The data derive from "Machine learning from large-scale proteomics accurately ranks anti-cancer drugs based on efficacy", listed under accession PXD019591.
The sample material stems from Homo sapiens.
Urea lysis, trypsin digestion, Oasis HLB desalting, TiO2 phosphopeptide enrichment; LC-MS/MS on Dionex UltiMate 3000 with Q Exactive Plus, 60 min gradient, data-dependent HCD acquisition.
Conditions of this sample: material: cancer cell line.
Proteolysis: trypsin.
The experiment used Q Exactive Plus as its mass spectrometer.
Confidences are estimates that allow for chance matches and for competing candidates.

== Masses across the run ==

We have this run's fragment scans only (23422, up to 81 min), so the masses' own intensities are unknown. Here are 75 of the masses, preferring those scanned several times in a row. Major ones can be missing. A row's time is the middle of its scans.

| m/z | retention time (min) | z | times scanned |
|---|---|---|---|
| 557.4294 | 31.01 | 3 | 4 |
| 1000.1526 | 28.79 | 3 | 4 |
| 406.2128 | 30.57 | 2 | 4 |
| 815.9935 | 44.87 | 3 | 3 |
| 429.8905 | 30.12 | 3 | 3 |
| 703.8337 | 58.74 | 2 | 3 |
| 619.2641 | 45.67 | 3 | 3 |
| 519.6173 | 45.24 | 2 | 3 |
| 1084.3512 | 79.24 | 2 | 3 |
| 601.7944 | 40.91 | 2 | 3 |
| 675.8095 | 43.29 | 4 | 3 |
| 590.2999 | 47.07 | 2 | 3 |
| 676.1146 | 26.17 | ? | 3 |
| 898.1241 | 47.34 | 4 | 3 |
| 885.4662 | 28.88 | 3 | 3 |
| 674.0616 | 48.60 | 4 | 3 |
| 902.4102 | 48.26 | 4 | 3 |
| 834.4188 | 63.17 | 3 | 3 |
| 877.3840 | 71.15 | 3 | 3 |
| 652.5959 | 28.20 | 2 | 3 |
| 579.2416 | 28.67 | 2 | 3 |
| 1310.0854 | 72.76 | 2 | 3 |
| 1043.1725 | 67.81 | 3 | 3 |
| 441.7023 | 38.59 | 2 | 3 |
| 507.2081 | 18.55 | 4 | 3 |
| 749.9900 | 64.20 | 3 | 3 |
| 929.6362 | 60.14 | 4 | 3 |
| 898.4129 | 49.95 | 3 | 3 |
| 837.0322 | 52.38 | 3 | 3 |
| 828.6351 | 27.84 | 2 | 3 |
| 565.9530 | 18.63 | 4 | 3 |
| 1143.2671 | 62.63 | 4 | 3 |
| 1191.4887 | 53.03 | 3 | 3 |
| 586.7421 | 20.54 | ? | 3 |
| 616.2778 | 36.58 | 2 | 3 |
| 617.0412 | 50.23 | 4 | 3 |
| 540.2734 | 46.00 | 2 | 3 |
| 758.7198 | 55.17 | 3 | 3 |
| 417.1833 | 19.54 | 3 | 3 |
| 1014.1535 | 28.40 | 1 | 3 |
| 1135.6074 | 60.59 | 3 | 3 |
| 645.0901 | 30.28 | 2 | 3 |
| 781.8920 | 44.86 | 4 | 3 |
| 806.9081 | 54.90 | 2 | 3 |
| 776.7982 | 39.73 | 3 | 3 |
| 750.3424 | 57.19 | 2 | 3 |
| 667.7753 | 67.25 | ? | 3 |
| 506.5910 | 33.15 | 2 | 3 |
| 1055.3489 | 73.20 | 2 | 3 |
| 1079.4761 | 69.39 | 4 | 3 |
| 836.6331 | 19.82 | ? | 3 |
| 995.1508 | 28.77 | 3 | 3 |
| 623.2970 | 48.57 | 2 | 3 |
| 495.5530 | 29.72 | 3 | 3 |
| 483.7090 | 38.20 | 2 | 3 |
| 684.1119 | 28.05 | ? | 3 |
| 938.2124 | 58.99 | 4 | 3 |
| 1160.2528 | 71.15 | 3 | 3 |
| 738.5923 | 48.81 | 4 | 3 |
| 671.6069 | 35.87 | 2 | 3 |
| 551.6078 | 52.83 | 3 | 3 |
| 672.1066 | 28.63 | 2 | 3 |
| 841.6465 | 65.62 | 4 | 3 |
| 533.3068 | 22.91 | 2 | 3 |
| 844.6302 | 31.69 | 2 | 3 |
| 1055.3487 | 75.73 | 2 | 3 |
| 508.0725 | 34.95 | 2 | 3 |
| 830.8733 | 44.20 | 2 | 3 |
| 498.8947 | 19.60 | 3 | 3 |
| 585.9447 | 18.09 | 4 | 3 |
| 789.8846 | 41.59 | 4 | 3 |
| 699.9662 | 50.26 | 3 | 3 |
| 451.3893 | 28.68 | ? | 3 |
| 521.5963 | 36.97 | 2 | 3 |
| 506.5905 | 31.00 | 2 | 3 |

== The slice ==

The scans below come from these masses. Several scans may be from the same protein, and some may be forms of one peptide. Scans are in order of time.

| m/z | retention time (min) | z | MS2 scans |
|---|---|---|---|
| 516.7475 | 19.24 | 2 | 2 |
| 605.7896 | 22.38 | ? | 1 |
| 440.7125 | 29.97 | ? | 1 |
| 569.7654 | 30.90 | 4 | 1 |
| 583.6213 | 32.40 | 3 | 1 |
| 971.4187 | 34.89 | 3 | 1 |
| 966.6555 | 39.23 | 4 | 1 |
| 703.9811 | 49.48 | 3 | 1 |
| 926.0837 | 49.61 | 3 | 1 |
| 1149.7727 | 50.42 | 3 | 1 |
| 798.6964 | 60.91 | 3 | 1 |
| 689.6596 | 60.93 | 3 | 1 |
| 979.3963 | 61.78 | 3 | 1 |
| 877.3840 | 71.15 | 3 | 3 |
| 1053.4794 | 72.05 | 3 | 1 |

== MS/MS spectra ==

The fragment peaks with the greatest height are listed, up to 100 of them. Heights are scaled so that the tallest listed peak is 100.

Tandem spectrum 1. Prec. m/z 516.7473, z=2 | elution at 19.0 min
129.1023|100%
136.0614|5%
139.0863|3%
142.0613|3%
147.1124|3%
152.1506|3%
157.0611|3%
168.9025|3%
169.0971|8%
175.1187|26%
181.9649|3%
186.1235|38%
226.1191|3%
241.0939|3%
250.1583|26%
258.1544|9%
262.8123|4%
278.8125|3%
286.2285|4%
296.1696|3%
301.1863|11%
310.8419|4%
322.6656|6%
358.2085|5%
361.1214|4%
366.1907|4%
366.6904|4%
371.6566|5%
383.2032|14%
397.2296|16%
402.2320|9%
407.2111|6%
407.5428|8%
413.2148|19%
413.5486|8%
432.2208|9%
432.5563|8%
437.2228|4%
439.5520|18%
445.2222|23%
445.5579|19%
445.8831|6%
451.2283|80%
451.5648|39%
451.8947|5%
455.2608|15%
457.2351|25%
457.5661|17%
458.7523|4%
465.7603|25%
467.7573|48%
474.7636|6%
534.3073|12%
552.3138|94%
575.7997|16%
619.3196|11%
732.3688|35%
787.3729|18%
Candidates, best first:
1. GKQS[+79.9663]PPGPGK (0.99)
Protein: Zinc finger protein 217 (ZNF217, O75362)
Identified fragments: y_1-H2O at 129.1023, y_1 at 147.1124, b_2-NH3 at 169.0971, b_2 at 186.1235, b_3-H2O at 296.1696, y_3 at 301.1863, y_4 at 358.2085, b_8-H3PO4^2 at 366.1907, b_4-H3PO4 at 383.2032, y_5 at 455.2608, p-H3PO4^2 at 467.7573, y_6 at 552.3138

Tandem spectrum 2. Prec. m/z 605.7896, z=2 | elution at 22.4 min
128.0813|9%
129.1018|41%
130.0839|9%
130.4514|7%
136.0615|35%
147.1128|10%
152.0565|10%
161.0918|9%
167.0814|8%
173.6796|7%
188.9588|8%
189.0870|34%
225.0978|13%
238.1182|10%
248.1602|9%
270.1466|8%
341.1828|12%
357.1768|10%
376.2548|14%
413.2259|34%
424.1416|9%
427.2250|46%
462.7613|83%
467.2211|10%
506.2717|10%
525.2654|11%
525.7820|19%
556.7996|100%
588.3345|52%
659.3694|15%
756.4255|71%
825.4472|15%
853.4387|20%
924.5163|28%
Candidates, best first:
1. TSVS[+79.9663]PAPDKTK (0.99)
Protein: Zinc finger protein 217 (ZNF217, O75362)
Identified fragments: y_1-H2O at 129.1018, y_1-NH3 at 130.0839, y_1 at 147.1128, a_2 at 161.0918, b_2 at 189.0870, y_2 at 248.1602, b_3-H2O at 270.1466, PDK internal at 341.1828, b_4-H3PO4 at 357.1768, y_3 at 376.2548, y_8-H3PO4^2 at 413.2259, y_9-H3PO4^2 at 462.7613, y_10-H3PO4^2 at 506.2717, b_6-H3PO4 at 525.2654, p-H3PO4^2 at 556.7996, y_5 at 588.3345, y_6 at 659.3694, y_7 at 756.4255, y_8-H3PO4 at 825.4472, y_9-H3PO4 at 924.5163

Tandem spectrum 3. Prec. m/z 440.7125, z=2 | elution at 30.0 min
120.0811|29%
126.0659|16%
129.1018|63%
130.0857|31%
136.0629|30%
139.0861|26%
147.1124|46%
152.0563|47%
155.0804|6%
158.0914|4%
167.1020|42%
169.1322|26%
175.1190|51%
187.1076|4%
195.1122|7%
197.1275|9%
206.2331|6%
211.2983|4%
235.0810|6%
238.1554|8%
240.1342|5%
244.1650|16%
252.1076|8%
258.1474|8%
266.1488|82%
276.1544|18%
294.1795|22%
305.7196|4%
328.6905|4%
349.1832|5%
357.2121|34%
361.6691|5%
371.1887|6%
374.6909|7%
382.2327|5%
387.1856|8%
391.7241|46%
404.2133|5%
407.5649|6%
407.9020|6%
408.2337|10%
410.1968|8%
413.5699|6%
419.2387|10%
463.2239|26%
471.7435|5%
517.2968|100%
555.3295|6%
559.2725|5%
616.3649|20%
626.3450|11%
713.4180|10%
Candidates, best first:
1. S[+79.9663]PVLQEK (0.99)
Protein: Zinc finger protein 316 (ZNF316, A6NFI3)
Identified fragments: y_1-H2O at 129.1018, y_1-NH3 at 130.0857, y_1 at 147.1124, PV-CO internal at 169.1322, PV internal at 197.1275, y_2-H2O at 258.1474, b_3-H3PO4 at 266.1488, y_2 at 276.1544, y_6^2 at 357.2121, LQE internal at 371.1887, y_3-NH3 at 387.1856, p-H3PO4^2 at 391.7241, y_3 at 404.2133, y_4 at 517.2968, y_5 at 616.3649, y_6 at 713.4180

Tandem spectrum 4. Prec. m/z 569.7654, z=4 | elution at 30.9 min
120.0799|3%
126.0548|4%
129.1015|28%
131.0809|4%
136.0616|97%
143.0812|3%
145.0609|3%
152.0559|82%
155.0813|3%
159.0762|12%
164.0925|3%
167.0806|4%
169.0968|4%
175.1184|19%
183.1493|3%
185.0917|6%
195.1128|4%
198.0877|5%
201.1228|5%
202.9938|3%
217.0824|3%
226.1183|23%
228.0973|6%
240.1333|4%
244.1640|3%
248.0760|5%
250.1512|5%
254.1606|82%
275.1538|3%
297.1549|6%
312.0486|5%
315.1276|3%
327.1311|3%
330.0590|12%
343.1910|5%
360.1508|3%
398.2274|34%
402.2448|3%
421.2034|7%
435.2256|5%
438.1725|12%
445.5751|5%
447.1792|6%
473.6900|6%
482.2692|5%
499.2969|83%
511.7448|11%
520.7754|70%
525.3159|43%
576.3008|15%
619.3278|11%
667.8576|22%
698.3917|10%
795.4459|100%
Candidates, best first:
1. RPS[+79.9663]QEQSASASSGQPQAPLNR (0.40)
2. RPSQEQS[+79.9663]ASASSGQPQAPLNR (0.30)
3. RPSQEQSAS[+79.9663]ASSGQPQAPLNR (0.10)
Protein: FK506-binding protein 15 (FKBP15, Q5T1M5), if the peptide is right
Identified fragments (first sequence): SA-CO internal at 131.0809, SG internal at 145.0609, SA internal at 159.0762, AP internal at 169.0968, y_1 at 175.1184, QP internal at 226.1183, y_4^2 at 250.1512, b_2 at 254.1606, PQA internal at 297.1549, SSGQ internal at 360.1508, y_7^2 at 398.2274, y_3 at 402.2448, b_7-H2O^2 at 438.1725, b_7^2 at 447.1792, b_8-H2O^2 at 473.6900, y_4-NH3 at 482.2692, y_4 at 499.2969, y_6 at 698.3917, y_7 at 795.4459

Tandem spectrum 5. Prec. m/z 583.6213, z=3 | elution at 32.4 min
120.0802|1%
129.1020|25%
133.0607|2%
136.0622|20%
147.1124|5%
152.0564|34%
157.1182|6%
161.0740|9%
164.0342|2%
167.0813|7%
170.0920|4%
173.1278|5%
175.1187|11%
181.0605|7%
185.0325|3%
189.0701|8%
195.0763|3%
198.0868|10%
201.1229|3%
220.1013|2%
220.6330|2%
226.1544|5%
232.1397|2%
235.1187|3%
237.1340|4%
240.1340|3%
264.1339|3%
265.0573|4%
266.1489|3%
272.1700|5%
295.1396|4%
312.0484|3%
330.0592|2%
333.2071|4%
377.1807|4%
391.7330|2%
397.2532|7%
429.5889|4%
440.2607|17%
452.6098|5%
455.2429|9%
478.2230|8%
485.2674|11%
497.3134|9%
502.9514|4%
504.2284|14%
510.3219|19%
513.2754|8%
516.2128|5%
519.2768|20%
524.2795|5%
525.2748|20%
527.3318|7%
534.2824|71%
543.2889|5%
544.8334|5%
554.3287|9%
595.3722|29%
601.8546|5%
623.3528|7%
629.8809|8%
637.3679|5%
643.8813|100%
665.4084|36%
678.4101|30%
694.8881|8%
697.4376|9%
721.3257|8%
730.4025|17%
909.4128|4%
Candidates, best first:
1. S[+79.9663]QPS[+79.9663]PVTVKPKPPAR (0.99)
Protein: Tetratricopeptide repeat protein 28 (TTC28, Q96AY4)
Identified fragments: y_1 at 175.1187, b_2-H3PO4 at 198.0868, y_4^2 at 220.6330, PPA internal at 266.1489, b_3-H3PO4 at 295.1396, y_6^2 at 333.2071, y_7^2 at 397.2532, y_4 at 440.2607, y_13^3 at 485.2674, y_9^2 at 497.3134, y_11^2 at 595.3722, y_12-H3PO4^2 at 629.8809, y_6 at 665.4084, y_13-H3PO4^2 at 678.4101

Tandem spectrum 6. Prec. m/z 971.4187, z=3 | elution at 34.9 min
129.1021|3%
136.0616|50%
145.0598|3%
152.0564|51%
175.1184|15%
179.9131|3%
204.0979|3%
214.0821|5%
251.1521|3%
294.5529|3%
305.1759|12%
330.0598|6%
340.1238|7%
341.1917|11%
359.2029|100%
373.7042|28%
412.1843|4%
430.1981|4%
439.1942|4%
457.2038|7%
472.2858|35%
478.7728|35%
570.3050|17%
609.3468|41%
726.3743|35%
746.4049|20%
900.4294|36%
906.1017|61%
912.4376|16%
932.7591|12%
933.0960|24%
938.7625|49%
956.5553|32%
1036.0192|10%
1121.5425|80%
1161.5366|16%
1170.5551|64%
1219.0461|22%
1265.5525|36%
Candidates, best first:
1. SGSGSVGNGSSRYS[+79.9663]PSQNS[+79.9663]PIHHIPSR (0.25)
2. SGS[+79.9663]GSVGNGSSRYSPSQNS[+79.9663]PIHHIPSR (0.20)
3. SGSGS[+79.9663]VGNGSSRYSPSQNS[+79.9663]PIHHIPSR (0.15)
4. SGSGSVGNGS[+79.9663]SRYSPSQNS[+79.9663]PIHHIPSR (0.05)
Protein: Bcl-2-associated transcription factor 1 (BCLAF1, Q9NYF8), if the peptide is right
Identified fragments (first sequence): b_2 at 145.0598, y_1 at 175.1184, a_3 at 204.0979, b_3-H2O at 214.0821, y_5^2 at 305.1759, y_3-H2O at 341.1917, y_3 at 359.2029, y_6^2 at 373.7042, b_6-H2O at 457.2038, y_4 at 472.2858, y_8^2 at 478.7728, y_10-H3PO4^2 at 570.3050, y_5 at 609.3468, y_13-H3PO4^2 at 726.3743, y_6 at 746.4049, p-H3PO4^3 at 938.7625, b_14-H3PO4 at 1265.5525

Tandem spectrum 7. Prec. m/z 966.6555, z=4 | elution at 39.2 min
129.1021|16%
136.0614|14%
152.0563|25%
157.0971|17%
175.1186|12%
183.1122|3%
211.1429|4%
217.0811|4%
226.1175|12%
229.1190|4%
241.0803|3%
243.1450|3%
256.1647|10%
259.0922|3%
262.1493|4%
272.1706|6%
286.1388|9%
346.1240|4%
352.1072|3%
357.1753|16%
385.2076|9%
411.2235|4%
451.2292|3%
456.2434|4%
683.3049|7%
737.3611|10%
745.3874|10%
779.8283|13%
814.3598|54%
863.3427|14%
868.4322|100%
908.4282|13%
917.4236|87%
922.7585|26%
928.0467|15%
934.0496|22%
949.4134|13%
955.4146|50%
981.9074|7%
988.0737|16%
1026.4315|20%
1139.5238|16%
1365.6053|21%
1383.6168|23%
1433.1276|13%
Candidates, best first:
1. VGVEASEETPQTSSSSARPGT[+79.9663]PSDHQS[+79.9663]QEASQFER (0.15)
2. VGVEASEET[+79.9663]PQTSSSSARPGTPSDHQS[+79.9663]QEASQFER (0.15)
3. VGVEASEETPQTSSSSARPGT[+79.9663]PS[+79.9663]DHQSQEASQFER (0.10)
4. VGVEAS[+79.9663]EETPQTSSSSARPGTPSDHQS[+79.9663]QEASQFER (0.05)
Protein: GRB10-interacting GYF protein 2 (GIGYF2, Q6Y7W6), if the peptide is right
Identified fragments (first sequence): a_2 at 129.1021, b_2 at 157.0971, y_1 at 175.1186, y_3^2 at 226.1175, b_3 at 256.1647, GVE internal at 286.1388, SEE internal at 346.1240, GVEA internal at 357.1753, b_4 at 385.2076, y_3 at 451.2292, b_5 at 456.2434, y_6 at 737.3611, y_14-H3PO4^2 at 814.3598, y_14^2 at 863.3427, y_17-H3PO4^2 at 981.9074, y_26^3 at 988.0737

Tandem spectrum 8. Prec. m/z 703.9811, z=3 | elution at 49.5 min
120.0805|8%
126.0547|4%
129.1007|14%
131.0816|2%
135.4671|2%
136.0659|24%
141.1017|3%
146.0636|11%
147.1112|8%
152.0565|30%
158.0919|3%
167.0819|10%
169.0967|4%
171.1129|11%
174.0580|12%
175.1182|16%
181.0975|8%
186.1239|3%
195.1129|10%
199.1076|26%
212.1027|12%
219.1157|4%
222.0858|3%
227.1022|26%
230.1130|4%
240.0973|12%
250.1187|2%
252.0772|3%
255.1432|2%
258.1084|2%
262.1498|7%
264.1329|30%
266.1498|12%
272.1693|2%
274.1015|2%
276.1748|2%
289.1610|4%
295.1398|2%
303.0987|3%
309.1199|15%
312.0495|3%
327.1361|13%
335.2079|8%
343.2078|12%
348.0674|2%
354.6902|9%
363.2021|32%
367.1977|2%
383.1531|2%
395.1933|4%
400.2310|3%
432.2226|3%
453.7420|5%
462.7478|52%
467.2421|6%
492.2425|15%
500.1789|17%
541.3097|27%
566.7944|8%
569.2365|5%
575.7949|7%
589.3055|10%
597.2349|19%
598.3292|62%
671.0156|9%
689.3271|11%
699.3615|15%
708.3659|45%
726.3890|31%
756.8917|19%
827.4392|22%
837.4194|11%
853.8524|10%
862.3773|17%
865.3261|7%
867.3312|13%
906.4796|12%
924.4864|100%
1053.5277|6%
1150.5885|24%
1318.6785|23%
Candidates, best first:
1. [+42.0106]-MEQS[+79.9663]PPPAPEPTQGPTPAR (0.99)
Protein: Tetratricopeptide repeat protein 28 (TTC28, Q96AY4)
Identified fragments: PA-CO internal at 141.1017, a_1 at 146.0636, y_1-NH3 at 158.0919, PA internal at 169.0967, PT-CO internal at 171.1129, b_1 at 174.0580, y_1 at 175.1182, PT-H2O internal at 181.0975, PP internal at 195.1129, PT internal at 199.1076, TQ-H2O internal at 212.1027, PE internal at 227.1022, TQ internal at 230.1130, EQ-H2O internal at 240.0973, EQ internal at 258.1084, y_5-H2O^2 at 262.1498, PPA internal at 266.1498, b_2 at 303.0987, y_3 at 343.2078, y_7-H2O^2 at 354.6902, PPPA internal at 363.2021, PTPA internal at 367.1977, PAPE internal at 395.1933, y_9-H2O^2 at 453.7420, y_9^2 at 462.7478, PPAPE internal at 492.2425, b_4-H3PO4 at 500.1789, y_5 at 541.3097, y_11-H2O^2 at 566.7944, y_11^2 at 575.7949, b_5-H3PO4 at 597.2349, y_6 at 598.3292, y_14-H2O^2 at 699.3615, y_14^2 at 708.3659, y_7 at 726.3890, y_15^2 at 756.8917, y_8 at 827.4392, b_8-H3PO4 at 862.3773, y_9-H2O at 906.4796, y_9 at 924.4864, y_10 at 1053.5277, y_11 at 1150.5885, y_13 at 1318.6785

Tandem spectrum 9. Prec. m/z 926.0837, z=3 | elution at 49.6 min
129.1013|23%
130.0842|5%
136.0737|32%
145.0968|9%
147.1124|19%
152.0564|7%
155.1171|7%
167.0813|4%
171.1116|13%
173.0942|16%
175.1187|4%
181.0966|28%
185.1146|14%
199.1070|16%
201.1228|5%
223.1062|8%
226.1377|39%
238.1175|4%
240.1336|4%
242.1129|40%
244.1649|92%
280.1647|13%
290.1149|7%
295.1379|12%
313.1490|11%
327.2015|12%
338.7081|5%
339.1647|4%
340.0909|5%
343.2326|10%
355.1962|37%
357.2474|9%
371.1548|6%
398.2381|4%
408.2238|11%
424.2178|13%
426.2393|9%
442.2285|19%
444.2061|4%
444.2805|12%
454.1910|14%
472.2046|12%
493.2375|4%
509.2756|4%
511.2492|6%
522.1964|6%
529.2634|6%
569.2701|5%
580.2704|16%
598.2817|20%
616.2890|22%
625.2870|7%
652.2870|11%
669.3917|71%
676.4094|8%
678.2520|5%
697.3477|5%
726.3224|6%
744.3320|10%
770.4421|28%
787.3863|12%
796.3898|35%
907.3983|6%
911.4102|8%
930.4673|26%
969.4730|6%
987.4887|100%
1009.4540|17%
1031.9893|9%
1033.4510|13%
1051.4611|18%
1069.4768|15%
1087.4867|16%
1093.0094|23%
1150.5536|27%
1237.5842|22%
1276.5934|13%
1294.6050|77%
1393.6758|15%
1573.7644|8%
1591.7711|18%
Candidates, best first:
1. TAS[+79.9663]ISSSPSEGTPTVGSYGC[+57.0215]TPQSLPK (0.80)
2. T[+79.9663]ASISSSPSEGTPTVGSYGC[+57.0215]TPQSLPK (0.05)
3. TASISSS[+79.9663]PSEGTPTVGSYGC[+57.0215]TPQSLPK (0.05)
Protein: La-related protein 1 (LARP1, Q6PKG0)
Identified fragments (first sequence): y_1-H2O at 129.1013, y_1-NH3 at 130.0842, Imm-Y at 136.0737, a_2 at 145.0968, y_1 at 147.1124, TP-CO internal at 171.1116, b_2 at 173.0942, TP-H2O internal at 181.0966, TP internal at 199.1070, IS internal at 201.1228, b_3-H3PO4 at 242.1129, y_2 at 244.1649, PQS-H2O internal at 295.1379, PQS internal at 313.1490, b_3 at 340.0909, b_4-H3PO4 at 355.1962, y_3 at 357.2474, PSEG internal at 371.1548, b_5-H3PO4 at 442.2285, y_4 at 444.2805, PSEGT internal at 472.2046, b_5-H2O at 522.1964, b_6-H3PO4 at 529.2634, b_7-H3PO4 at 616.2890, y_6 at 669.3917, y_13^2 at 697.3477, y_7 at 770.4421, y_15-H2O^2 at 787.3863, y_15^2 at 796.3898, y_8 at 930.4673, y_9-H2O at 969.4730, y_9 at 987.4887, y_20^2 at 1031.9893, b_12-H3PO4 at 1087.4867, y_10 at 1150.5536, y_11 at 1237.5842, y_12-H2O at 1276.5934, y_12 at 1294.6050, y_13 at 1393.6758, y_15-H2O at 1573.7644, y_15 at 1591.7711

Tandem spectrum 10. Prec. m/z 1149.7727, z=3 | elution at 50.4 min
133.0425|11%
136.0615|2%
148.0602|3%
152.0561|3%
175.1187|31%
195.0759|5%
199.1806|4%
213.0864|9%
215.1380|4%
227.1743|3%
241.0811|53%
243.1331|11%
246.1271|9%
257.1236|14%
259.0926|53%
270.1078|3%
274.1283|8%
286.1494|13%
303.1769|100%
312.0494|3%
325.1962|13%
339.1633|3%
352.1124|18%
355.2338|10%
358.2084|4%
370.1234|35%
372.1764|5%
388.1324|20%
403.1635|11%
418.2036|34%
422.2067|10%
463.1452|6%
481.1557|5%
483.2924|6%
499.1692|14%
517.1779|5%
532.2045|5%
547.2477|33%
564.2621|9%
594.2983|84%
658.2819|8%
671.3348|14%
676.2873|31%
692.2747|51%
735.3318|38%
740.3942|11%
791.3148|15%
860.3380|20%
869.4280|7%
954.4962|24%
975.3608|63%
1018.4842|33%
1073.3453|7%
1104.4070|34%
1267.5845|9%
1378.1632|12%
Candidates, best first:
1. LLQQQEEEEAC[+57.0215]LEEEEEEEDS[+79.9663]DEEDQR (0.99)
Protein: Coiled-coil domain-containing protein 97 (CCDC97, Q96F63)
Identified fragments: Imm-C(cam) at 133.0425, y_1 at 175.1187, a_2 at 199.1806, LE-CO internal at 215.1380, b_2 at 227.1743, EE-H2O internal at 241.0811, LE internal at 243.1331, QQ internal at 257.1236, EE internal at 259.0926, y_4^2 at 274.1283, y_2-NH3 at 286.1494, y_2 at 303.1769, b_3 at 355.2338, EEE-H2O internal at 370.1234, LEE internal at 372.1764, EEE internal at 388.1324, C[+57.0215]LE internal at 403.1635, y_3 at 418.2036, b_4 at 483.2924, EEEE internal at 517.1779, C[+57.0215]LEE internal at 532.2045, y_4 at 547.2477, y_5-H2O at 658.2819, y_5 at 676.2873, b_6 at 740.3942, y_6 at 791.3148, y_7-H3PO4 at 860.3380, b_7 at 869.4280, y_8-H3PO4 at 975.3608, y_8 at 1073.3453, y_9-H3PO4 at 1104.4070

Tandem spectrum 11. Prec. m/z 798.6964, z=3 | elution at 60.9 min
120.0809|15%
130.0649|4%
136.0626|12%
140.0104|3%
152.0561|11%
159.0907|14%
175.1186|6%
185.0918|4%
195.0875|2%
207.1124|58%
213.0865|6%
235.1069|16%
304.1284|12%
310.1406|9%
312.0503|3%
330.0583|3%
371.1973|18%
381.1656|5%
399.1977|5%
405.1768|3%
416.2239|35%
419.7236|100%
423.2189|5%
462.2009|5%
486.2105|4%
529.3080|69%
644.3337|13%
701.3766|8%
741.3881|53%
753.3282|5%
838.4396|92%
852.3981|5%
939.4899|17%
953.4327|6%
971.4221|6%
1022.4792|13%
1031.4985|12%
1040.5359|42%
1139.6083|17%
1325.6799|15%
Candidates, best first:
1. SFS[+79.9663]TGSDLGHWVTTPPDIPGSR (0.65)
2. SFSTGS[+79.9663]DLGHWVTTPPDIPGSR (0.20)
3. SFST[+79.9663]GSDLGHWVTTPPDIPGSR (0.10)
Protein: Mitochondrial outer membrane protein SLC25A46 (SLC25A46, Q96AG3)
Identified fragments (first sequence): Imm-F at 120.0809, Imm-W at 159.0907, y_1 at 175.1186, PD-CO internal at 185.0918, GH internal at 195.0875, a_2 at 207.1124, PD internal at 213.0865, b_2 at 235.1069, b_3-H3PO4 at 304.1284, PPD internal at 310.1406, y_7^2 at 371.1973, GHW internal at 381.1656, y_4-NH3 at 399.1977, b_4-H3PO4 at 405.1768, y_4 at 416.2239, y_8^2 at 419.7236, b_5-H3PO4 at 462.2009, b_10-H3PO4^2 at 486.2105, y_5 at 529.3080, y_6 at 644.3337, y_7 at 741.3881, y_8 at 838.4396, y_9 at 939.4899, b_10-H3PO4 at 971.4221, y_20-H3PO4^2 at 1031.4985, y_10 at 1040.5359, y_11 at 1139.6083, y_12 at 1325.6799

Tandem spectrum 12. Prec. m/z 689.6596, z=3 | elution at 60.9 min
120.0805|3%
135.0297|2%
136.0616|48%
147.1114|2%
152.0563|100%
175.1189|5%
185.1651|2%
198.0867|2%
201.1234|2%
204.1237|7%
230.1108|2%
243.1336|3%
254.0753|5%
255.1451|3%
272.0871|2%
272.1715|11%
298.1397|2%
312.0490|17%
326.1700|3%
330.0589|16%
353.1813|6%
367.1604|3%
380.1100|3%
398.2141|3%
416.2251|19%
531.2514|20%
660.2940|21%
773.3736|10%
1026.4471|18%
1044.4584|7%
Candidates, best first:
1. QQLETLVLS[+79.9663]SDLEDGSPR (0.45)
2. QQLETLVLSS[+79.9663]DLEDGSPR (0.35)
3. QQLET[+79.9663]LVLSSDLEDGSPR (0.05)
Protein: Caspase recruitment domain-containing protein 9 (CARD9, Q9H257)
Identified fragments (first sequence): y_1 at 175.1189, y_2-NH3 at 255.1451, y_2 at 272.1715, b_3-NH3 at 353.1813, y_4-H2O at 398.2141, y_4 at 416.2251, y_5 at 531.2514, y_6 at 660.2940, y_7 at 773.3736, y_10-H3PO4 at 1044.4584

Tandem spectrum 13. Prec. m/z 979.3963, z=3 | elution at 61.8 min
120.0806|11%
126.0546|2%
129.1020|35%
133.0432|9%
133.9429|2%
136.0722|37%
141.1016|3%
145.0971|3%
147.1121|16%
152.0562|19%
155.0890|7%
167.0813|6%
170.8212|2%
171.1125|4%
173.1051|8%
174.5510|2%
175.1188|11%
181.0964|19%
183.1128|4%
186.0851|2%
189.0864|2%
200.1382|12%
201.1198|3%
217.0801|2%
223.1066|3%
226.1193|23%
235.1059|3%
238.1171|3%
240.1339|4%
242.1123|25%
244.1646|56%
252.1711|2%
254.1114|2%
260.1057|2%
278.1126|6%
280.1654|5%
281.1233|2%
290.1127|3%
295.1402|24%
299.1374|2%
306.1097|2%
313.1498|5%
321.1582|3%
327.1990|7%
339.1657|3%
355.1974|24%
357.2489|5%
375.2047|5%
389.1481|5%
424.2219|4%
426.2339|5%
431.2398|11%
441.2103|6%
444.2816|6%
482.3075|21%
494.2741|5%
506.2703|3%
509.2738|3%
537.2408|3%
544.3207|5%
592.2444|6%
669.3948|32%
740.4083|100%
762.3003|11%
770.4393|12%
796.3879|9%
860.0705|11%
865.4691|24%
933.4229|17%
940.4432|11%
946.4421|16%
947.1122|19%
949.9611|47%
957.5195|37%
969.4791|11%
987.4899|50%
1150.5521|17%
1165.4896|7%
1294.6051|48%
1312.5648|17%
Candidates, best first:
1. TAS[+79.9663]IS[+79.9663]SSPSEGT[+79.9663]PTVGSYGC[+57.0215]TPQSLPK (0.20)
2. TAS[+79.9663]IS[+79.9663]SS[+79.9663]PSEGTPTVGSYGC[+57.0215]TPQSLPK (0.20)
3. T[+79.9663]ASIS[+79.9663]SS[+79.9663]PSEGTPTVGSYGC[+57.0215]TPQSLPK (0.15)
4. T[+79.9663]ASIS[+79.9663]SSPSEGT[+79.9663]PTVGSYGC[+57.0215]TPQSLPK (0.15)
Protein: La-related protein 1 (LARP1, Q6PKG0), if the peptide is right
Identified fragments (first sequence): y_1-H2O at 129.1020, Imm-C(cam) at 133.0432, a_2 at 145.0971, y_1 at 147.1121, b_3-H3PO4 at 242.1123, y_2 at 244.1646, PQS-H2O internal at 295.1402, PQS internal at 313.1498, b_4-H3PO4 at 355.1974, y_3 at 357.2489, PQSL internal at 426.2339, y_4 at 444.2816, y_6 at 669.3948, y_7 at 770.4393, y_15^2 at 796.3879, y_9-H2O at 969.4791, y_9 at 987.4899, y_10 at 1150.5521, y_12 at 1294.6051

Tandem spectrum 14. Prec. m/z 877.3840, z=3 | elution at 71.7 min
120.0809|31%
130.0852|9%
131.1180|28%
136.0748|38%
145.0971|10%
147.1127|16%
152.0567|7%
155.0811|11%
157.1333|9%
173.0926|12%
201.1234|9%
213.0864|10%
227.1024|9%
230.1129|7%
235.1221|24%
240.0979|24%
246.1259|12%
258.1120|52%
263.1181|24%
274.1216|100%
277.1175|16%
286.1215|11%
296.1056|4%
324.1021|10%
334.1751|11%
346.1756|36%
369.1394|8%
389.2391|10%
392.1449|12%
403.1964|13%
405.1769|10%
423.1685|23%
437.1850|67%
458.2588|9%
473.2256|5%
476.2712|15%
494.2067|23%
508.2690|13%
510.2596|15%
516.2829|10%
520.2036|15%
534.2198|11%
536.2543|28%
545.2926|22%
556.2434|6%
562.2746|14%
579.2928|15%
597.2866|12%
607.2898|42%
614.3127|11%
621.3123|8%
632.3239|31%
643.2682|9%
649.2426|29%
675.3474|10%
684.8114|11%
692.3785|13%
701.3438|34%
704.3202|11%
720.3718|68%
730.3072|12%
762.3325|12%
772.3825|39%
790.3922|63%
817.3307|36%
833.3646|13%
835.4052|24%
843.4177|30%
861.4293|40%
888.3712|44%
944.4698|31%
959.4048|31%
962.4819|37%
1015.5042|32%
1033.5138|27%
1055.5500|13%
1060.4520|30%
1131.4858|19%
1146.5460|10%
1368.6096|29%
Candidates, best first:
1. LC[+57.0215]YVALDFEQEMATAASSSS[+79.9663]LEK (0.50)
2. LC[+57.0215]YVALDFEQEMATAASSS[+79.9663]SLEK (0.45)
Protein: Actin, cytoplasmic 2 (ACTG1, P63261) (or a close relative)
Identified fragments (first sequence): Imm-F at 120.0809, y_1-NH3 at 130.0852, Imm-Y at 136.0748, AT-CO internal at 145.0971, y_1 at 147.1127, AT-H2O internal at 155.0811, AT internal at 173.0926, AAS internal at 230.1129, a_2 at 246.1259, b_2 at 274.1216, FE internal at 277.1175, C[+57.0215]Y-CO internal at 296.1056, C[+57.0215]Y internal at 324.1021, YVA internal at 334.1751, y_3 at 389.2391, DFE internal at 392.1449, FEQ internal at 405.1769, C[+57.0215]YV internal at 423.1685, b_3 at 437.1850, y_4-H3PO4 at 458.2588, C[+57.0215]YVA internal at 494.2067, DFEQ internal at 520.2036, FEQE internal at 534.2198, b_4 at 536.2543, y_5-H3PO4 at 545.2926, y_4 at 556.2434, a_5 at 579.2928, b_5 at 607.2898, y_6-H3PO4 at 632.3239, y_5 at 643.2682, a_6 at 692.3785, b_6 at 720.3718, y_6 at 730.3072, y_8-H3PO4 at 790.3922, y_7 at 817.3307, b_7 at 835.4052, y_9-H3PO4 at 861.4293, y_8 at 888.3712, y_9 at 959.4048, y_10-H3PO4 at 962.4819, y_11-H3PO4 at 1033.5138, y_10 at 1060.4520, y_11 at 1131.4858, b_11 at 1368.6096

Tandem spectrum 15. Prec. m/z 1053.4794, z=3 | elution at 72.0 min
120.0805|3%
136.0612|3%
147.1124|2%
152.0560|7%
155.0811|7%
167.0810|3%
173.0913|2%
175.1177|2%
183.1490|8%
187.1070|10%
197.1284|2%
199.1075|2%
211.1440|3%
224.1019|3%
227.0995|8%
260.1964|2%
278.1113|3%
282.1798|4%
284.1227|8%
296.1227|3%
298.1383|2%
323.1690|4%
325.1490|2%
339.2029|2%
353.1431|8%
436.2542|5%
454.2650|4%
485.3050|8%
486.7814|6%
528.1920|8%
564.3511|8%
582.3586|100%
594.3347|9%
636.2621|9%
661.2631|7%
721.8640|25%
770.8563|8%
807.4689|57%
Candidates, best first:
1. LS[+79.9663]LTSDPEEGDPLALGPES[+79.9663]PGEPQPPQLK (0.25)
2. LSLTS[+79.9663]DPEEGDPLALGPES[+79.9663]PGEPQPPQLK (0.25)
3. LSLT[+79.9663]SDPEEGDPLALGPES[+79.9663]PGEPQPPQLK (0.10)
Protein: FK506-binding protein 15 (FKBP15, Q5T1M5), if the peptide is right
Identified fragments (first sequence): y_1 at 147.1124, GP internal at 155.0811, PL-CO internal at 183.1490, PL internal at 211.1440, y_2 at 260.1964, PLA internal at 282.1798, GPE internal at 284.1227, PQP internal at 323.1690, PQL internal at 339.2029, PPQL internal at 436.2542, y_4 at 485.3050, PEEGD internal at 528.1920, y_5 at 582.3586, y_14-H3PO4^2 at 721.8640, y_14^2 at 770.8563, y_7 at 807.4689

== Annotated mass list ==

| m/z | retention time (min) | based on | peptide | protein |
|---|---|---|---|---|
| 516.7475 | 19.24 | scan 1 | GKQS[+79.9663]PPGPGK | ZNF217 |
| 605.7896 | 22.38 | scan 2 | TSVS[+79.9663]PAPDKTK | ZNF217 |
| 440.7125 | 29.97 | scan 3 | S[+79.9663]PVLQEK | ZNF316 |
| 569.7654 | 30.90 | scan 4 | RPS[+79.9663]QEQSASASSGQPQAPLNR (only a guess) | FKBP15, if the peptide is right |
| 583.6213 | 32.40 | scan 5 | S[+79.9663]QPS[+79.9663]PVTVKPKPPAR | TTC28 |
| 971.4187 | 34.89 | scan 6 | SGSGSVGNGSSRYS[+79.9663]PSQNS[+79.9663]PIHHIPSR (only a guess) | BCLAF1, if the peptide is right |
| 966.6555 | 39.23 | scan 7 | VGVEASEETPQTSSSSARPGT[+79.9663]PSDHQS[+79.9663]QEASQFER (only a guess) | GIGYF2, if the peptide is right |
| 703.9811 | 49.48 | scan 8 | [+42.0106]-MEQS[+79.9663]PPPAPEPTQGPTPAR | TTC28 |
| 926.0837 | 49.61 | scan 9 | TAS[+79.9663]ISSSPSEGTPTVGSYGC[+57.0215]TPQSLPK (site uncertain) | LARP1 |
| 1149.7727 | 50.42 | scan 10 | LLQQQEEEEAC[+57.0215]LEEEEEEEDS[+79.9663]DEEDQR | CCDC97 |
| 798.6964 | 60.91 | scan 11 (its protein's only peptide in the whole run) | SFS[+79.9663]TGSDLGHWVTTPPDIPGSR (site uncertain) | SLC25A46 (rests on one peptide) |
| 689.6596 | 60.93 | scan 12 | QQLETLVLS[+79.9663]SDLEDGSPR (site uncertain) | CARD9 |
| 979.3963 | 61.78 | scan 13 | TAS[+79.9663]IS[+79.9663]SSPSEGT[+79.9663]PTVGSYGC[+57.0215]TPQSLPK (only a guess) | LARP1, if the peptide is right |
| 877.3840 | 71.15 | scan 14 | LC[+57.0215]YVALDFEQEMATAASSSS[+79.9663]LEK (site uncertain) | ACTG1 (or a close relative) |
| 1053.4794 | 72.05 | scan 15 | LS[+79.9663]LTSDPEEGDPLALGPES[+79.9663]PGEPQPPQLK (only a guess) | FKBP15, if the peptide is right |

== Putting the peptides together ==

- Scans 1 and 2: 2 peptides of Zinc finger protein 217 (ZNF217, O75362). These scans cover residues 792-801 and 845-855 of its 1048 residues.
- Scans 5 and 8: 2 peptides of Tetratricopeptide repeat protein 28 (TTC28, Q96AY4). These scans cover residues 1-19 and 2224-2238 of its 2481 residues.